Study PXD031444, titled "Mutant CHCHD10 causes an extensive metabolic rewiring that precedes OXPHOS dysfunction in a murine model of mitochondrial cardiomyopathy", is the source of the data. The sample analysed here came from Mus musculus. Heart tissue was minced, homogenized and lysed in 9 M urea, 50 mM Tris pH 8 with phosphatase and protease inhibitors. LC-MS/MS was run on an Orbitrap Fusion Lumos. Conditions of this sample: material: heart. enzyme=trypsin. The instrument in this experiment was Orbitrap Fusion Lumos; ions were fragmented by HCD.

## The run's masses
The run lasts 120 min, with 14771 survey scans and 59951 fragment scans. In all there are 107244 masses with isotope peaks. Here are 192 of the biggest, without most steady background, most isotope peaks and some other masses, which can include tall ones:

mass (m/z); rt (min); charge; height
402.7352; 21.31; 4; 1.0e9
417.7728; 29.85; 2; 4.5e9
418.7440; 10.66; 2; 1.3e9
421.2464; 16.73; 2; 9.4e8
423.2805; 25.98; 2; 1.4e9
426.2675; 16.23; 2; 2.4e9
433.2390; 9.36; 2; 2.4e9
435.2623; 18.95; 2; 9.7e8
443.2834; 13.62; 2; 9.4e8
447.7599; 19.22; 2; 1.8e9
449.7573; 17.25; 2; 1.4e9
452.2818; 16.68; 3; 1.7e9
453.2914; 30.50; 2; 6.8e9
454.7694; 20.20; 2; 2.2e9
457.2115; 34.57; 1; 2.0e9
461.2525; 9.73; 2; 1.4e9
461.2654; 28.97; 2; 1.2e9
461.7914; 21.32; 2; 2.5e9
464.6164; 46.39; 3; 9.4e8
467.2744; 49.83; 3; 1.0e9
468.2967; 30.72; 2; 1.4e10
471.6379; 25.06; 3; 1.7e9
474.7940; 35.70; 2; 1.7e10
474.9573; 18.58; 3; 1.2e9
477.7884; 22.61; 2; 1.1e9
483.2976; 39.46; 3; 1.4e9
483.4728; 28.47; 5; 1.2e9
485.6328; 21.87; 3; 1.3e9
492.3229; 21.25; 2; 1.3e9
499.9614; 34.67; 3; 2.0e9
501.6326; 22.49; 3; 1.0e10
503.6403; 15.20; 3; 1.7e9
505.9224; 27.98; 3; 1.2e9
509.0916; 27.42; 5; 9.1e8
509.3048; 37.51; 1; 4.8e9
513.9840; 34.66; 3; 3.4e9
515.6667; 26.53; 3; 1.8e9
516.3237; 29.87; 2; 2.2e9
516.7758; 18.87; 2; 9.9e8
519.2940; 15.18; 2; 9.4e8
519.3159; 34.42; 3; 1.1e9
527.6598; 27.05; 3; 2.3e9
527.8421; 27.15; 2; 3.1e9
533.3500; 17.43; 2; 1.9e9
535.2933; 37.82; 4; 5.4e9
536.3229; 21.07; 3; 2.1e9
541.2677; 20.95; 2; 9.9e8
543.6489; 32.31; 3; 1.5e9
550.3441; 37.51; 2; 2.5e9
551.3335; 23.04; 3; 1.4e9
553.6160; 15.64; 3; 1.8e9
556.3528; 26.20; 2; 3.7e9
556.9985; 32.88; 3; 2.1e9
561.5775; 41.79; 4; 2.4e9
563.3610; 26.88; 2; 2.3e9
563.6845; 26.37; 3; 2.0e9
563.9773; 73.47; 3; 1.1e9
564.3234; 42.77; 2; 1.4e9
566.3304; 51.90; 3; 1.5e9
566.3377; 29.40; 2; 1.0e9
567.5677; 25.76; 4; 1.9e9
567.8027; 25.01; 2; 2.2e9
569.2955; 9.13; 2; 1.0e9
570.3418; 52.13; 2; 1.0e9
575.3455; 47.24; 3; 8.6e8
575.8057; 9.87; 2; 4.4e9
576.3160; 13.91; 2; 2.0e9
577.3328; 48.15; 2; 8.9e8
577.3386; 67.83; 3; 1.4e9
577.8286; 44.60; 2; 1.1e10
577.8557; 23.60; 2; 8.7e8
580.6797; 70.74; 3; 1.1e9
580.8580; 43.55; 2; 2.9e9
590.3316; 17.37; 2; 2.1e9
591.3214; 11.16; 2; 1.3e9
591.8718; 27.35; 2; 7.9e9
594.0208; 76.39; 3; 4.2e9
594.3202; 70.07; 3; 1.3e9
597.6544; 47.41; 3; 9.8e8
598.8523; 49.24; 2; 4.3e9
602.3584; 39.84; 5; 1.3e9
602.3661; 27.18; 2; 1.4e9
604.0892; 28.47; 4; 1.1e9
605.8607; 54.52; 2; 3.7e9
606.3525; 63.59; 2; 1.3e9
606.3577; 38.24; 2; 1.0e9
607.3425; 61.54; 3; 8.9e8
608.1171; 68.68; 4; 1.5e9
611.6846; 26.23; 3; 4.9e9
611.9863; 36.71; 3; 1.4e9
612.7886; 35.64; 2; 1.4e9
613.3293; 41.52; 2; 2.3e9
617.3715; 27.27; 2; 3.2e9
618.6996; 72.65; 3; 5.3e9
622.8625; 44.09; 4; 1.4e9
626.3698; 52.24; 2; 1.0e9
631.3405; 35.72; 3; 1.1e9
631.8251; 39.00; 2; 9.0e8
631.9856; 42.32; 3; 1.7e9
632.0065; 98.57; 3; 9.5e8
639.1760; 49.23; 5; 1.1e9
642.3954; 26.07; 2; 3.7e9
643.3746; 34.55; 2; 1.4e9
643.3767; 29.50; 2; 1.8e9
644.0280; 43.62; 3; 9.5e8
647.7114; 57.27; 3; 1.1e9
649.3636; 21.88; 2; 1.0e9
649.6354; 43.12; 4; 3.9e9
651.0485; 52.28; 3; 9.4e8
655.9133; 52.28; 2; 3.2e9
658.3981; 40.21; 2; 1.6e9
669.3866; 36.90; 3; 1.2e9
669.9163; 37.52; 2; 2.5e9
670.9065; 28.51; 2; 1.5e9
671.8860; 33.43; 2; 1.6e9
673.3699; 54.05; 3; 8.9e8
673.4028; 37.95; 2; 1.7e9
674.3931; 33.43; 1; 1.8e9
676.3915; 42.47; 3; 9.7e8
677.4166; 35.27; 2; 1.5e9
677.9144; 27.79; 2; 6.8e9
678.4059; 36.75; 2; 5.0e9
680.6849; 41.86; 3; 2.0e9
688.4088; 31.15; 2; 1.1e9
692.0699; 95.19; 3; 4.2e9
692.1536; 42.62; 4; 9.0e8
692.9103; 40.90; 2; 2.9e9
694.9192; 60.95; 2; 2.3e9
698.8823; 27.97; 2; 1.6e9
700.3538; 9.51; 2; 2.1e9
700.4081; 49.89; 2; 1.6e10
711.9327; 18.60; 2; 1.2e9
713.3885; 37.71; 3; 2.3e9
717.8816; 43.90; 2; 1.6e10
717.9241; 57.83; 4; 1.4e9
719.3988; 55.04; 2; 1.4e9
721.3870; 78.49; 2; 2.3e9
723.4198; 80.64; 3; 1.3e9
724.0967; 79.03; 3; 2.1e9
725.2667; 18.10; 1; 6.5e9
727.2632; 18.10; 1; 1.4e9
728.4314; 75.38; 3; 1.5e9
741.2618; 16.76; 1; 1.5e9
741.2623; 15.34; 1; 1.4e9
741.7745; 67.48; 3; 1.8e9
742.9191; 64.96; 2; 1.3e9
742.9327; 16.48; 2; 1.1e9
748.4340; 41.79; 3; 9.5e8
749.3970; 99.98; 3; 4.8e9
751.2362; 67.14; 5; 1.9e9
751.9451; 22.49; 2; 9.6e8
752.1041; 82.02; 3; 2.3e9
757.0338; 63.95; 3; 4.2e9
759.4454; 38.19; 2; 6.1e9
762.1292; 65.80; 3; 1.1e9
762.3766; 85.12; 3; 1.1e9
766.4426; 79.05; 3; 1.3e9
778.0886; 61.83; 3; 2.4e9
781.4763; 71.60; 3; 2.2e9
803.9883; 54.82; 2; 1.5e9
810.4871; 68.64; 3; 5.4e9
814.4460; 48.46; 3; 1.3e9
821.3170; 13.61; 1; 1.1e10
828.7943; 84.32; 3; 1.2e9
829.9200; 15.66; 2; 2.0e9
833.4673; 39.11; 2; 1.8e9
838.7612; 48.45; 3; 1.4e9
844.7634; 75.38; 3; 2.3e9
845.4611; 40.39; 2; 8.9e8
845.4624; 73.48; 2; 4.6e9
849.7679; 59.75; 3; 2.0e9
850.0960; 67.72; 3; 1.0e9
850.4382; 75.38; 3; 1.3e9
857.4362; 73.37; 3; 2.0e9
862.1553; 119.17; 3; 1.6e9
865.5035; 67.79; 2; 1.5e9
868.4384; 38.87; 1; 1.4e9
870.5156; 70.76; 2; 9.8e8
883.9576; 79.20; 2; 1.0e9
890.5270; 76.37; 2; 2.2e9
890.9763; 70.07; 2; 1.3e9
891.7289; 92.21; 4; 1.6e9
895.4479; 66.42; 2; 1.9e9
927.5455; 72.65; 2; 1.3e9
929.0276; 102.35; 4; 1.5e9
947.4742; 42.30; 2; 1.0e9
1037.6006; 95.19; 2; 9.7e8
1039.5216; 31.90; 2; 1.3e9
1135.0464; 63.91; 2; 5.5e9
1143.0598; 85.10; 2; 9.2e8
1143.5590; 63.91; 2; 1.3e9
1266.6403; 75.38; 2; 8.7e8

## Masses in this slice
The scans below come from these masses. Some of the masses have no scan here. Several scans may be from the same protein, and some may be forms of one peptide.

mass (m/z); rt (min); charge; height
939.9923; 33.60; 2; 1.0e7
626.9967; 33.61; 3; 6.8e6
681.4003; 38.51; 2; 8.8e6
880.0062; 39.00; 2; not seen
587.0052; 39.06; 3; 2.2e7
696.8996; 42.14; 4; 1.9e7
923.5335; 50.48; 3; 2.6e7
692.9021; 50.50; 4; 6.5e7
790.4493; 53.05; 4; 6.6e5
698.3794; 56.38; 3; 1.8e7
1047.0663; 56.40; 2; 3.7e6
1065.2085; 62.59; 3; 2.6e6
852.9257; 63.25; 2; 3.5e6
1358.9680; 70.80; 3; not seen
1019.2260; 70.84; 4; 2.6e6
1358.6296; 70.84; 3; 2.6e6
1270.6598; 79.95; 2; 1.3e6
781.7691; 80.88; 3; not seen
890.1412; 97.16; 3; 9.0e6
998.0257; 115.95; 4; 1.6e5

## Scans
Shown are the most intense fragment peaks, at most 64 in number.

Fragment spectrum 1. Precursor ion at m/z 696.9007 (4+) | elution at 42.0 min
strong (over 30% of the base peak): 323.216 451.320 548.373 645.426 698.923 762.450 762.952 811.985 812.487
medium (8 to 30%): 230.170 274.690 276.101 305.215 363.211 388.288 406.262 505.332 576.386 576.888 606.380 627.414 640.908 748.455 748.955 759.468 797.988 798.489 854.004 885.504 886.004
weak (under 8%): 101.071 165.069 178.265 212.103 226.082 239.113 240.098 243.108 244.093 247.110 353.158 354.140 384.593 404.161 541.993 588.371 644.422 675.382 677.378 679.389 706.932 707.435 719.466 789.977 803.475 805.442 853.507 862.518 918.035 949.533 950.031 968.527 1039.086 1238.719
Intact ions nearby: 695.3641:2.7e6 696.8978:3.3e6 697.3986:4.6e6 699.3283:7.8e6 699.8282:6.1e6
Peak annotations: immonium Q (101.07), int. NP (212.10), int. QN (243.11), int. DQ (244.09), int. VM(ox) (247.11), y2^2 (274.69), int. M(ox)Q (276.10), whole tag (305.22), y3^2 (323.22), int. M(ox)QQ (404.16), b1 (406.26), y1 (451.32), b2 (505.33), y2 (548.37), b5^2 (576.39), b5^2 M+1 (576.89), b3-H2O (588.37), b3 (606.38), y3-H2O (627.41), b6^2 (640.91), y3 (645.43), int. K(tmtpro)ED (677.38), b4 (719.47), y4 (759.47), b8^2 (762.45), b8^2 M+1 (762.95), b9-NH3^2 (803.48), int. K(tmtpro)EDQ (805.44), b9^2 (811.99), b9^2 M+1 (812.49), b10^2 (885.50), b10^2 M+1 (886.00), b11^2 (949.53), b11^2 M+1 (950.03)
Shortlist:
- (tmtpro)-TVTIK(tmtpro)EDQVM(ox)QQNPPK(tmtpro) (0.99)
Source protein: Myosin-6 (Myh6, Q02566)

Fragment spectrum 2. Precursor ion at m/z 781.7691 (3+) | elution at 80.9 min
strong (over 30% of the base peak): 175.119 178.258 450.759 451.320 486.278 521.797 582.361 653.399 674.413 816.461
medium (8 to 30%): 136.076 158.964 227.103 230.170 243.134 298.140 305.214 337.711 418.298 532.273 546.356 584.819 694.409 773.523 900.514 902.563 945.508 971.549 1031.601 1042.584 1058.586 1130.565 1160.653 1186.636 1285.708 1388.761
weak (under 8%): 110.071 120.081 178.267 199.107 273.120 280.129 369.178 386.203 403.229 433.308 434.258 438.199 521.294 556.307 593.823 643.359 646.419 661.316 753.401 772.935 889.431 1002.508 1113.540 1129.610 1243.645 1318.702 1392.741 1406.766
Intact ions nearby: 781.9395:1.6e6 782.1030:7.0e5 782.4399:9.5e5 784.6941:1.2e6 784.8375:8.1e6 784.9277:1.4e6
Peak annotations: immonium Y (136.08), int. PE-CO (199.11), int. PE (227.10), int. LE (243.13), int. PEA-H2O (280.13), int. PEA (298.14), whole tag (305.21), int. PEAA (369.18), b1 (418.30), y1-H2O (433.31), y1 (451.32), b2 (546.36), y2 (582.36), a3 (646.42), y3 (653.40), b3 (674.41), y4 (816.46), b5 (900.51), y5 (945.51), b6 (971.55), b7 (1042.58), y6 (1058.59), b8 (1129.61), b9 (1186.64), b10 (1285.71)
Shortlist:
- (tmtpro)-LQQPEAASGVLEYAMK(tmtpro) (0.99)
Source protein: Serine/threonine-protein kinase mTOR (Mtor, Q9JLN9)

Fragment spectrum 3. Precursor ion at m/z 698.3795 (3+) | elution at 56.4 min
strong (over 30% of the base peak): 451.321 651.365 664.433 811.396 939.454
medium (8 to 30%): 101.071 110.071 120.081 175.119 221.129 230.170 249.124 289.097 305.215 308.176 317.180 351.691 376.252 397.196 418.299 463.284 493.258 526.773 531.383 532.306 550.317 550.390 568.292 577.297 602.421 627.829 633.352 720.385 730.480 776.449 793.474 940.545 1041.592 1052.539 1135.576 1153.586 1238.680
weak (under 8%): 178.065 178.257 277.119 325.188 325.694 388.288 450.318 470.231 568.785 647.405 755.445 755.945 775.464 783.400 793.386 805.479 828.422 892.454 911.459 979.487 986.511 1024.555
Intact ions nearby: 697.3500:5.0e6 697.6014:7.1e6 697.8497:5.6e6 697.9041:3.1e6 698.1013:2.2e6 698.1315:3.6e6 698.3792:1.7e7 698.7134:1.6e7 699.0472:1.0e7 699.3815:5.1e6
Peak annotations: immonium Q (101.07), immonium F (120.08), int. TF-CO (221.13), int. TF (249.12), int. FE (277.12), int. C(cam)Q (289.10), whole tag (305.22), b1 (376.25), y1 (451.32), b2 (463.28), b3-H2O (532.31), b3 (550.32), y2 (550.39), b4-H2O (633.35), y3-NH3 (647.41), b4 (651.37), y3 (664.43), y4-H2O (775.46), y4-NH3 (776.45), a5 (783.40), b5-H2O (793.39), y4 (793.47), b5 (811.40), a6 (911.46), b6 (939.45), y5 (940.55), y6 (1041.59), b7 (1052.54), b8-H2O (1135.58), b8 (1153.59)
Shortlist:
- (tmtpro)-ASSTC(cam)QLTFENVK(tmtpro) (0.99)
Source protein: Short/branched chain specific acyl-CoA dehydrogenase, mitochondrial (Acadsb, Q9DBL1)

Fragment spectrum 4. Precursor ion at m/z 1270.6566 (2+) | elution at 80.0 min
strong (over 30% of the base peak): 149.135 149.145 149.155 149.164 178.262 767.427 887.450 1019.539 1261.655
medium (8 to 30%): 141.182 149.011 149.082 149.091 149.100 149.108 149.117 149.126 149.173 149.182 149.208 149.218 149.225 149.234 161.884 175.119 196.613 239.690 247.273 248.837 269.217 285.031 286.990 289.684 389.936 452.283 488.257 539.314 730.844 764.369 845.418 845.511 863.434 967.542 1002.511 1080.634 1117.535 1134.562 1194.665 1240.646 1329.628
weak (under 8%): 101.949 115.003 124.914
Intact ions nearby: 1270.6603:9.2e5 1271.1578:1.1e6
Peak annotations: y1 (175.12), b1 (452.28), y5 (488.26), b2 (539.31), y13^2 (730.84), y7 (764.37), b4 (767.43), y8-H2O (845.42), y8 (863.43), y16^2 (887.45), b6 (967.54), y9-NH3 (1002.51), y9 (1019.54), b7 (1080.63), y10-NH3 (1117.54), y10 (1134.56), b8 (1194.67), parent-H2O^2 (1261.66), y12-NH3 (1329.63)
Shortlist:
- (tmtpro)-FSLDTVINPDDRVFEQGGAR (0.99)
Source protein: Iron-sulfur cluster assembly 2 homolog, mitochondrial (Isca2, Q9DCB8)

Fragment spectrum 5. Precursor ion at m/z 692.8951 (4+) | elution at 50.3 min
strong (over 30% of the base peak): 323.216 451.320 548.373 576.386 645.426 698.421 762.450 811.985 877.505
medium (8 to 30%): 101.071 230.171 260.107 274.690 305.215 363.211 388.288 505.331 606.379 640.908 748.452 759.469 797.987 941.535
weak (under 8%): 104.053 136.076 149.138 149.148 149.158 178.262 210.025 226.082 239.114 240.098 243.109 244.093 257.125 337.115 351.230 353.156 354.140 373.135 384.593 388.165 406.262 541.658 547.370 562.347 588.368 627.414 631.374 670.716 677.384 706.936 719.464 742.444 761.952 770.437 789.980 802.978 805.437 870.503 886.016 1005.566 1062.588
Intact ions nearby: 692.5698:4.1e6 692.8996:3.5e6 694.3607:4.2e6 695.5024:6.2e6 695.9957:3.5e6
Compared with scan 1, the neutral mass is about 16.02 Da lighter. The peaks in common include that scan's b8^2, b9^2, y1, y2, y2^2, y3, y3^2 and y4. Shifted by that mass, divided by the ion's charge: that scan's b10^2 to 877.51, b11^2 to 941.54.
Peak annotations: immonium Q (101.07), immonium M (104.05), int. QN (243.11), int. DQ (244.09), int. QQ (257.13), int. MQ (260.11), y2^2 (274.69), whole tag (305.22), y3^2 (323.22), int. EDQ (373.14), int. MQQ (388.17), b1 (406.26), y1 (451.32), b2 (505.33), y2 (548.37), b5^2 (576.39), b3-H2O (588.37), b3 (606.38), y3-H2O (627.41), b6^2 (640.91), y3 (645.43), int. K(tmtpro)ED (677.38), b7^2 (698.42), b4 (719.46), y4-NH3 (742.44), y4 (759.47), b8^2 (762.45), b9-H2O^2 (802.98), int. K(tmtpro)EDQ (805.44), b9^2 (811.99), y5-NH3 (870.50), b10^2 (877.51), b11^2 (941.54), b12^2 (1005.57), b13^2 (1062.59)
Shortlist:
- (tmtpro)-TVTIK(tmtpro)EDQVMQQNPPK(tmtpro) (0.90)
Source protein: Myosin-6 (Myh6, Q02566)

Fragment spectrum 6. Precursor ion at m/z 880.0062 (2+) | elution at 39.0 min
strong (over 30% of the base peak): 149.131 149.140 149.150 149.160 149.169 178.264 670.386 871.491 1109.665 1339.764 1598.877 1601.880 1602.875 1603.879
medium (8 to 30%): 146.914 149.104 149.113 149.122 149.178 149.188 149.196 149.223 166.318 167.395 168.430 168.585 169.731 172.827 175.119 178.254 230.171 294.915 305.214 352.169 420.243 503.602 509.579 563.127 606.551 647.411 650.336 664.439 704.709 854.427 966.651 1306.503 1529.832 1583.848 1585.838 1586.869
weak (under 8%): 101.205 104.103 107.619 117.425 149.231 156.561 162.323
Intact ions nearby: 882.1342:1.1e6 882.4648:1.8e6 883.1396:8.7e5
Peak annotations: y1 (175.12), whole tag (305.21), b1 (420.24), y3-NH3 (647.41), b3 (650.34), y3 (664.44), y9^2 (670.39), b5 (854.43), parent-NH3^2 (871.49), y7 (1109.67), y9 (1339.76)
Shortlist:
- (tmtpro)-DTEGFQIGK(tmtpro)R (0.98)
Source protein: Short/branched chain specific acyl-CoA dehydrogenase, mitochondrial (Acadsb, Q9DBL1)

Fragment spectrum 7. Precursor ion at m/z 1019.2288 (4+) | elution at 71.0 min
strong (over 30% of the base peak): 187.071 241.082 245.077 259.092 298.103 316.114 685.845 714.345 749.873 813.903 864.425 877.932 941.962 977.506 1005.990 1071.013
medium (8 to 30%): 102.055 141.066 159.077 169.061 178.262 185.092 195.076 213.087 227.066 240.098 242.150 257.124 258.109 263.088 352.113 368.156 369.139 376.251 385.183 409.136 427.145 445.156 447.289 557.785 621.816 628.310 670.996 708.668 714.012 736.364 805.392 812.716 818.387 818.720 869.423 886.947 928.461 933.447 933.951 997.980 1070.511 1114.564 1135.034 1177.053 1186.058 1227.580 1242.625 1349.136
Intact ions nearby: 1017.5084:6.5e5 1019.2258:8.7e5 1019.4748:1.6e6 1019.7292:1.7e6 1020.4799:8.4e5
Peak annotations: immonium E (102.06), int. GE-CO (159.08), int. GE-H2O (169.06), int. GE (187.07), int. EQ-H2O (240.10), int. EE-H2O (241.08), int. QL (242.15), y2-H2O (245.08), int. QQ (257.12), int. EQ (258.11), int. EE (259.09), y2 (263.09), int. GEE-H2O (298.10), int. GEE (316.11), b1 (376.25), int. QQQ (385.18), int. GEEE (445.16), b2 (447.29), b7^2 (557.79), b8^2 (621.82), b9^2 (685.85), b4 (736.36), b10^2 (749.87), b11-NH3^2 (805.39), b11^2 (813.90), b5 (864.43), b12-NH3^2 (869.42), b12^2 (877.93), b13-NH3^2 (933.45), b13-NH3^2 M+1 (933.95), b13^2 (941.96), b6 (977.51), b14^2 (1005.99), b15^2 (1070.51), b15^2 M+1 (1071.01), b7 (1114.56), b16^2 (1135.03), b17-NH3^2 (1177.05), b8 (1242.63), b21-NH3^2 (1349.14)
Shortlist:
- (tmtpro)-AAC(cam)EQLHQQQQQQQEETTAATLLLQGEEEGEED (0.99)
Source protein: Transcriptional activator protein Pur-alpha (Pura, P42669)

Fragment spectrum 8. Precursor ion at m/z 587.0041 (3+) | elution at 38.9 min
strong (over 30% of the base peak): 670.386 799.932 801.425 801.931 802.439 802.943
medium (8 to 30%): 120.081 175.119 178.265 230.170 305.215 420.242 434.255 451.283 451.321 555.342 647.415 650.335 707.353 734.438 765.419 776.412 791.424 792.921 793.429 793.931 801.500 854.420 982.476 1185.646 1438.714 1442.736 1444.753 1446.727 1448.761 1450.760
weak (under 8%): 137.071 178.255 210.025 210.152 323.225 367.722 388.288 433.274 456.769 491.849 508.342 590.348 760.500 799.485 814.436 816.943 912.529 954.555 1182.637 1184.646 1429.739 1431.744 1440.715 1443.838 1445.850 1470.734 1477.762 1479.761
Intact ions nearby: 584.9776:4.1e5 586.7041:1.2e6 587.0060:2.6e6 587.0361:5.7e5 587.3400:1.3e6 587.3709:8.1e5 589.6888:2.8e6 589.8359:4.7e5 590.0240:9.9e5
Same neutral mass as scan 6, at another charge and at about the same time. Shared peaks include scan 6's b1, b3, b5, y1 and y9^2.
Peak annotations: immonium F (120.08), y1 (175.12), whole tag (305.22), b1 (420.24), y7^2 (555.34), y3-NH3 (647.42), b3 (650.34), y9^2 (670.39), b4 (707.35), y4-NH3 (760.50), b5 (854.42), b6 (982.48)
Shortlist:
- (tmtpro)-DTEGFQIGK(tmtpro)R (0.99)
Source protein: Short/branched chain specific acyl-CoA dehydrogenase, mitochondrial (Acadsb, Q9DBL1)

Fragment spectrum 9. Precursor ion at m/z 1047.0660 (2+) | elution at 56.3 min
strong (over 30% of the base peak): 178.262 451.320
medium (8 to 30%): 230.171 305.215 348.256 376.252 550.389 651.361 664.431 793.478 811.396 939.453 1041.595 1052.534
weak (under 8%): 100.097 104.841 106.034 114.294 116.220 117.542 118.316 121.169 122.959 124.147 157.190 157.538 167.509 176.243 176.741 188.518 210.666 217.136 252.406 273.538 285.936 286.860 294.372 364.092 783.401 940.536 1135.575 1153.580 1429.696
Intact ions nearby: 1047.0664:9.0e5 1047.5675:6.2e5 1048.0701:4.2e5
The same neutral mass as scan 3, at another charge and at about the same time. The peaks in common include that scan's b7, b8, y1, y2, y3, y4, y5 and y6.
Peak annotations: whole tag (305.22), a1 (348.26), b1 (376.25), y1 (451.32), y2 (550.39), b4 (651.36), y3 (664.43), a5 (783.40), y4 (793.48), b5 (811.40), b6 (939.45), y5 (940.54), y6 (1041.60), b7 (1052.53), b8-H2O (1135.58), b8 (1153.58), b10 (1429.70)
Shortlist:
- (tmtpro)-ASSTC(cam)QLTFENVK(tmtpro) (0.99)
Source protein: Short/branched chain specific acyl-CoA dehydrogenase, mitochondrial (Acadsb, Q9DBL1)

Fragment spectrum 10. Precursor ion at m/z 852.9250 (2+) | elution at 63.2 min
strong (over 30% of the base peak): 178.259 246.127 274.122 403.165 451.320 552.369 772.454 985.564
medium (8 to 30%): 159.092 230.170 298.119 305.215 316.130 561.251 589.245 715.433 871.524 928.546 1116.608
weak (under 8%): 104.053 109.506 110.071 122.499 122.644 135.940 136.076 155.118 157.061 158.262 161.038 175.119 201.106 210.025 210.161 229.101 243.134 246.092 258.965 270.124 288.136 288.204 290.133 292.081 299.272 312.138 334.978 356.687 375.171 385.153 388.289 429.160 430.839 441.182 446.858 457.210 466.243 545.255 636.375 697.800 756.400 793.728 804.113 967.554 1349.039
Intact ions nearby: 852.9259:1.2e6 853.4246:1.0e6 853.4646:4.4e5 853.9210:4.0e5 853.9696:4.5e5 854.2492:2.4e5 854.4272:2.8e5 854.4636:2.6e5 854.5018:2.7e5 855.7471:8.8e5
Peak annotations: immonium M (104.05), immonium Y (136.08), immonium W (159.09), int. IE (243.13), int. MGG (246.09), a2 (246.13), b2 (274.12), int. EW-CO (288.14), int. EW-H2O (298.12), whole tag (305.22), int. EW (316.13), a3 (375.17), b3-H2O (385.15), b3 (403.17), y1 (451.32), y2 (552.37), a4 (561.25), b4 (589.25), y3 (715.43), y4 (772.45), y5 (871.52), y6 (928.55), y7-H2O (967.55), y7 (985.56), y8 (1116.61)
Shortlist:
- C(cam)IEWMGGVGYTK(tmtpro) (0.99)
Source protein: Short/branched chain specific acyl-CoA dehydrogenase, mitochondrial (Acadsb, Q9DBL1)

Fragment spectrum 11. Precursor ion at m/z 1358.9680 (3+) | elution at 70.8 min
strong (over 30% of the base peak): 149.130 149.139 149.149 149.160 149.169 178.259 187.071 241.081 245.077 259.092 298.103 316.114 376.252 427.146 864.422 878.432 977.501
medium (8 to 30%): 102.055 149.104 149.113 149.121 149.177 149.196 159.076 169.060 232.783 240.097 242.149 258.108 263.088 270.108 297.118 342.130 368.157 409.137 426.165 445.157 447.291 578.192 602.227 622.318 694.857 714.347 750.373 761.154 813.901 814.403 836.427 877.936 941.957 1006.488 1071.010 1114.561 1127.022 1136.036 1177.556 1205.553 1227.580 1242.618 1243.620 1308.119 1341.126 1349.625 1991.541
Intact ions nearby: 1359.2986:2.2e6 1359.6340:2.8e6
Peak annotations: immonium E (102.06), y2-H2O (245.08), y2 (263.09), int. GEE-H2O (298.10), int. GEE (316.11), b1 (376.25), int. GEEE (445.16), b2 (447.29), y5 (578.19), b8^2 (622.32), b10^2 (750.37), b11^2 (814.40), a5 (836.43), b5 (864.42), b12^2 (878.43), b6 (977.50), b14^2 (1006.49), b15^2 (1071.01), b7 (1114.56), b16-NH3^2 (1127.02), b17-NH3^2 (1177.56), b18-H2O^2 (1227.58), b8 (1243.62), b21-NH3^2 (1349.63)
Shortlist:
- (tmtpro)-AAC(cam)EQLHQ(deam)QQQQQQEETTAATLLLQGEEEGEED (0.45)
- (tmtpro)-AAC(cam)EQLHQQQ(deam)QQQQEETTAATLLLQGEEEGEED (0.10)
- (tmtpro)-AAC(cam)EQLHQQ(deam)QQQQQEETTAATLLLQGEEEGEED (0.10)
- (tmtpro)-AAC(cam)EQLHQQQQQQQ(deam)EETTAATLLLQGEEEGEED (0.10)
- other (0.25)
Source protein: Transcriptional activator protein Pur-alpha (Pura, P42669), if the peptide is right

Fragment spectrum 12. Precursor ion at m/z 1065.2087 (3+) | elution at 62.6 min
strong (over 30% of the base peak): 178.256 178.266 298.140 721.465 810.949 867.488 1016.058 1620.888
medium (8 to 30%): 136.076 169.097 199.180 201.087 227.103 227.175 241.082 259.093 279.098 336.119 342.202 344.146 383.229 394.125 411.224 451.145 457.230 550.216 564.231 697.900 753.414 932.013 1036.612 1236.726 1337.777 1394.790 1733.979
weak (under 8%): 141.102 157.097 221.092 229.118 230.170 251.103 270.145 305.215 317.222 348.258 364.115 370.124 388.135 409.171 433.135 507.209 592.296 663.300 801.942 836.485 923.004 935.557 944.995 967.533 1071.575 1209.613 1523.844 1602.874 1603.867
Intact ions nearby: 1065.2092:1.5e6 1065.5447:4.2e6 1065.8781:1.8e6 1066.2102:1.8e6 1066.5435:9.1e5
Peak annotations: immonium Y (136.08), int. PA-CO (141.10), int. GV (157.10), int. PA (169.10), a2 (199.18), int. AE (201.09), int. YG (221.09), int. EP (227.10), b2 (227.18), int. ID (229.12), int. EE-H2O (241.08), int. DY-CO (251.10), int. EE (259.09), int. DY (279.10), int. EPA (298.14), whole tag (305.22), int. DYG (336.12), b3 (342.20), int. IDD (344.15), int. EEE-H2O (370.12), int. EEE (388.14), int. DDY (394.13), int. PAEL (411.22), int. DDYG (451.15), b4 (457.23), int. IDDY (507.21), y10^2 (697.90), y3 (721.47), y11-H2O^2 (753.41), y12-H2O^2 (801.94), y12^2 (810.95), y4 (836.49), y13^2 (867.49), y14-H2O^2 (923.00), y14^2 (932.01), y5 (935.56), y15^2 (967.53), y16^2 (1016.06), y6 (1036.61), y17-H2O^2 (1071.58), y19^2 (1209.61), y8 (1236.73), y9 (1337.78), y10 (1394.79), y11 (1523.84), y12-H2O (1602.87), y12-NH3 (1603.87), y12 (1620.89), y13 (1733.98)
Shortlist:
- LIDDYGVEEEPAELPEGTSLTVDNK(tmtpro)R (0.99)
Source protein: Transcriptional activator protein Pur-alpha (Pura, P42669)

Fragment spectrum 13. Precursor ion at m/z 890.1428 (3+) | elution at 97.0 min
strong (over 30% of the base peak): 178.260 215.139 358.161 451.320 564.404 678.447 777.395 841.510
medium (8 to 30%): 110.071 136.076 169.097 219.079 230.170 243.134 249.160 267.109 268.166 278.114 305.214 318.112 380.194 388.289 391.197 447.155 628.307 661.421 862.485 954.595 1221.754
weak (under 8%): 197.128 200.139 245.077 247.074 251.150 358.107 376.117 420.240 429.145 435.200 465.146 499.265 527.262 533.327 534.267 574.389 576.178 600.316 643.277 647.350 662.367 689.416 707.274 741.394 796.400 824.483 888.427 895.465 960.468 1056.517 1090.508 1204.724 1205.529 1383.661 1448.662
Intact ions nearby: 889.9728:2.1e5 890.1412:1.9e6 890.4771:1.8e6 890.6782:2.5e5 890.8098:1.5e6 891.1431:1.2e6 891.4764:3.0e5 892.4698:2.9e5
Peak annotations: immonium H (110.07), immonium Y (136.08), int. PA (169.10), a2 (215.14), int. AM(ox) (219.08), b2 (243.13), int. ED (245.08), int. DM (247.07), int. LH (251.15), int. HE (267.11), int. PAV (268.17), int. YN (278.11), whole tag (305.21), int. DMA (318.11), int. EDM-H2O (358.11), b3 (358.16), int. EDM (376.12), int. LHE (380.19), int. LYN (391.20), int. HEPA (435.20), int. EDMA (447.16), y1 (451.32), int. DMAM(ox) (465.15), int. TFLH (499.27), int. FLHE (527.26), y2 (564.40), b6-CH4SO (643.28), y3-NH3 (661.42), y3 (678.45), b6 (707.27), y4-NH3 (824.48), y4 (841.51), y5 (954.60), y8-NH3 (1204.72), y8 (1221.75), b12-CH4SO (1383.66)
Shortlist:
- IEDMAM(ox)LTFLHEPAVLYNLK(tmtpro) (0.70)
- IEDM(ox)AMLTFLHEPAVLYNLK(tmtpro) (0.20)
Source protein: Myosin-6 (Myh6, Q02566) (or a close relative)

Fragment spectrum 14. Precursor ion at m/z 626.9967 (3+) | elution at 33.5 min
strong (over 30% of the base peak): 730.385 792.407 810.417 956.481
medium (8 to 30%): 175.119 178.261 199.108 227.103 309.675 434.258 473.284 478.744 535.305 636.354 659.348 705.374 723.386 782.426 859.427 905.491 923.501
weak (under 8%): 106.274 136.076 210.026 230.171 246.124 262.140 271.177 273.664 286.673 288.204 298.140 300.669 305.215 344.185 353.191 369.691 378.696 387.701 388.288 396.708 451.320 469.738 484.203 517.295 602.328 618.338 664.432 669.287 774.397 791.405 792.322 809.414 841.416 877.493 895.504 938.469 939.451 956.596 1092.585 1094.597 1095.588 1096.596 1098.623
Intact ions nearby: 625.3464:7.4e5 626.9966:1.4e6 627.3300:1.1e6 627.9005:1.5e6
Peak annotations: y1 (175.12), int. PE-CO (199.11), int. PE (227.10), y2-NH3 (271.18), y2 (288.20), int. PEA (298.14), whole tag (305.22), b1 (434.26), y9-H2O^2 (469.74), y4 (473.28), y9^2 (478.74), int. PEAGE (484.20), b2-H2O (517.30), b2 (535.31), y5 (602.33), b3-H2O (618.34), b3 (636.35), y6 (659.35), b4-H2O (705.37), b4 (723.39), y7 (730.39), a5 (782.43), b5-H2O (792.41), b5 (810.42), y8-H2O (841.42), y8 (859.43), a6 (895.50), b6-H2O (905.49), b6 (923.50), y9-H2O (938.47), y9-NH3 (939.45), y9 (956.48)
Shortlist:
- (tmtpro)-ETTSSIPEAGEGQIR (0.99)
Source protein: Iron-sulfur cluster assembly 2 homolog, mitochondrial (Isca2, Q9DCB8)

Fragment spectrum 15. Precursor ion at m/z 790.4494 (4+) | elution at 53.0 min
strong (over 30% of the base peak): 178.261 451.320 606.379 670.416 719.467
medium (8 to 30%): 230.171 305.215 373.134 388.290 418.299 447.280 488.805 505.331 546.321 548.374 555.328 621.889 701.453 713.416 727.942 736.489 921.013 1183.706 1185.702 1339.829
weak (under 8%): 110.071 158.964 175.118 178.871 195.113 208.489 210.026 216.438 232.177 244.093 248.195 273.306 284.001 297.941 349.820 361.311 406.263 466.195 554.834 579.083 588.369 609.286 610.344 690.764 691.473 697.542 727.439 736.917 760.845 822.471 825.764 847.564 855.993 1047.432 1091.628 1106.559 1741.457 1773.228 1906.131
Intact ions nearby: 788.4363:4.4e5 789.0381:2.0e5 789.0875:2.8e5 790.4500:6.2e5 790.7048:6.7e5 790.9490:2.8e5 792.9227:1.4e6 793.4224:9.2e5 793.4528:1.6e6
Peak annotations: whole tag (305.22), int. EDQ (373.13), y6^3 (447.28), y1 (451.32), b6^2 (488.81), b7^2 (546.32), b8^2 (610.34), y5^2 (621.89), y6^2 (670.42), y3 (713.42), y7^2 (727.44), y7^2 M+1 (727.94), b5 (847.56), y10^2 (921.01), b7 (1091.63), y6 (1339.83)
Shortlist:
- TVTIK(tmtpro)EDQVMQQNPPK(tmtpro)FDK(tmtpro) (0.99)
Source protein: Myosin-6 (Myh6, Q02566)

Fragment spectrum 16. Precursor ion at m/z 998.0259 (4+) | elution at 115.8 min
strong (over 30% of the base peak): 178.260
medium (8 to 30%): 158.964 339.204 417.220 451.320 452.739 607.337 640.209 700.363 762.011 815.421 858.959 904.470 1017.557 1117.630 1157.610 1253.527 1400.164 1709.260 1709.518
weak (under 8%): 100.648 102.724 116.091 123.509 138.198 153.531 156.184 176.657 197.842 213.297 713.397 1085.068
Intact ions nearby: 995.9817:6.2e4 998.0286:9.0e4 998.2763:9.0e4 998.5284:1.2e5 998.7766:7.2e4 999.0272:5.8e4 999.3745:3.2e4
Peak annotations: y1 (451.32), b3 (607.34), b5-H2O (815.42), b6 (904.47), b7 (1017.56)
Shortlist:
- (tmtpro)-SSQPEALVSLTNNAVAFAPLQTLTDEEIM(ox)M(ox)K(tmtpro) (0.60)
- other (0.40)
Source protein: Short/branched chain specific acyl-CoA dehydrogenase, mitochondrial (Acadsb, Q9DBL1), if the peptide is right

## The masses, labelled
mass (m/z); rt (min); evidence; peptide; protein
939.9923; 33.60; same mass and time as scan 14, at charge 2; (tmtpro)-ETTSSIPEAGEGQIR; Isca2
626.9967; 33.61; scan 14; (tmtpro)-ETTSSIPEAGEGQIR; Isca2
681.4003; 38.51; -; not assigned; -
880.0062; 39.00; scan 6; (tmtpro)-DTEGFQIGK(tmtpro)R; Acadsb
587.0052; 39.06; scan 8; (tmtpro)-DTEGFQIGK(tmtpro)R; Acadsb
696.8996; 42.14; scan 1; (tmtpro)-TVTIK(tmtpro)EDQVM(ox)QQNPPK(tmtpro); Myh6
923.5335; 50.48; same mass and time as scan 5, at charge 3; (tmtpro)-TVTIK(tmtpro)EDQVMQQNPPK(tmtpro); Myh6
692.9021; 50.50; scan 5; (tmtpro)-TVTIK(tmtpro)EDQVMQQNPPK(tmtpro); Myh6
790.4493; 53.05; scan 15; TVTIK(tmtpro)EDQVMQQNPPK(tmtpro)FDK(tmtpro); Myh6
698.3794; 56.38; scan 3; (tmtpro)-ASSTC(cam)QLTFENVK(tmtpro); Acadsb
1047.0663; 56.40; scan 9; (tmtpro)-ASSTC(cam)QLTFENVK(tmtpro); Acadsb
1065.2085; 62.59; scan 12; LIDDYGVEEEPAELPEGTSLTVDNK(tmtpro)R; Pura
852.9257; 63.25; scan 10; C(cam)IEWMGGVGYTK(tmtpro); Acadsb
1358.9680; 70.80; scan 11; (tmtpro)-AAC(cam)EQLHQ(deam)QQQQQQEETTAATLLLQGEEEGEED (only a guess); Pura, if the peptide is right
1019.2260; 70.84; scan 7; (tmtpro)-AAC(cam)EQLHQQQQQQQEETTAATLLLQGEEEGEED; Pura
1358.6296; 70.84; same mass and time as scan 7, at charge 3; (tmtpro)-AAC(cam)EQLHQQQQQQQEETTAATLLLQGEEEGEED; Pura
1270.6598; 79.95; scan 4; (tmtpro)-FSLDTVINPDDRVFEQGGAR; Isca2
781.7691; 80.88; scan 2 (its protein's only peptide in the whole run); (tmtpro)-LQQPEAASGVLEYAMK(tmtpro); Mtor (rests on one peptide)
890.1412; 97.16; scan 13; IEDMAM(ox)LTFLHEPAVLYNLK(tmtpro) (site uncertain); Myh6 (or a close relative)
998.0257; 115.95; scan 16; (tmtpro)-SSQPEALVSLTNNAVAFAPLQTLTDEEIM(ox)M(ox)K(tmtpro) (uncertain); Acadsb, if the peptide is right

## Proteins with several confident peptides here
- Scans 1, 5, 13 and 15: 3 peptides of Myosin-6 (Myh6, Q02566). These scans cover residues 68-106 of its 1938 residues. 1 of the peptides could also come from a close relative.
- Scans 3, 6, 8, 9 and 10: 3 peptides of Short/branched chain specific acyl-CoA dehydrogenase, mitochondrial (Acadsb, Q9DBL1). These scans cover residues 240-249, 257-269 and 385-396 of its 432 residues. Scan 16 may belong here too.
- Scans 4 and 14: 2 peptides of Iron-sulfur cluster assembly 2 homolog, mitochondrial (Isca2, Q9DCB8). These scans cover residues 37-51 and 86-105 of its 154 residues.
- Scans 7 and 12: 2 peptides of Transcriptional activator protein Pur-alpha (Pura, P42669). These scans cover residues 204-229 and 289-321 of its 321 residues. Scan 11 may belong here too.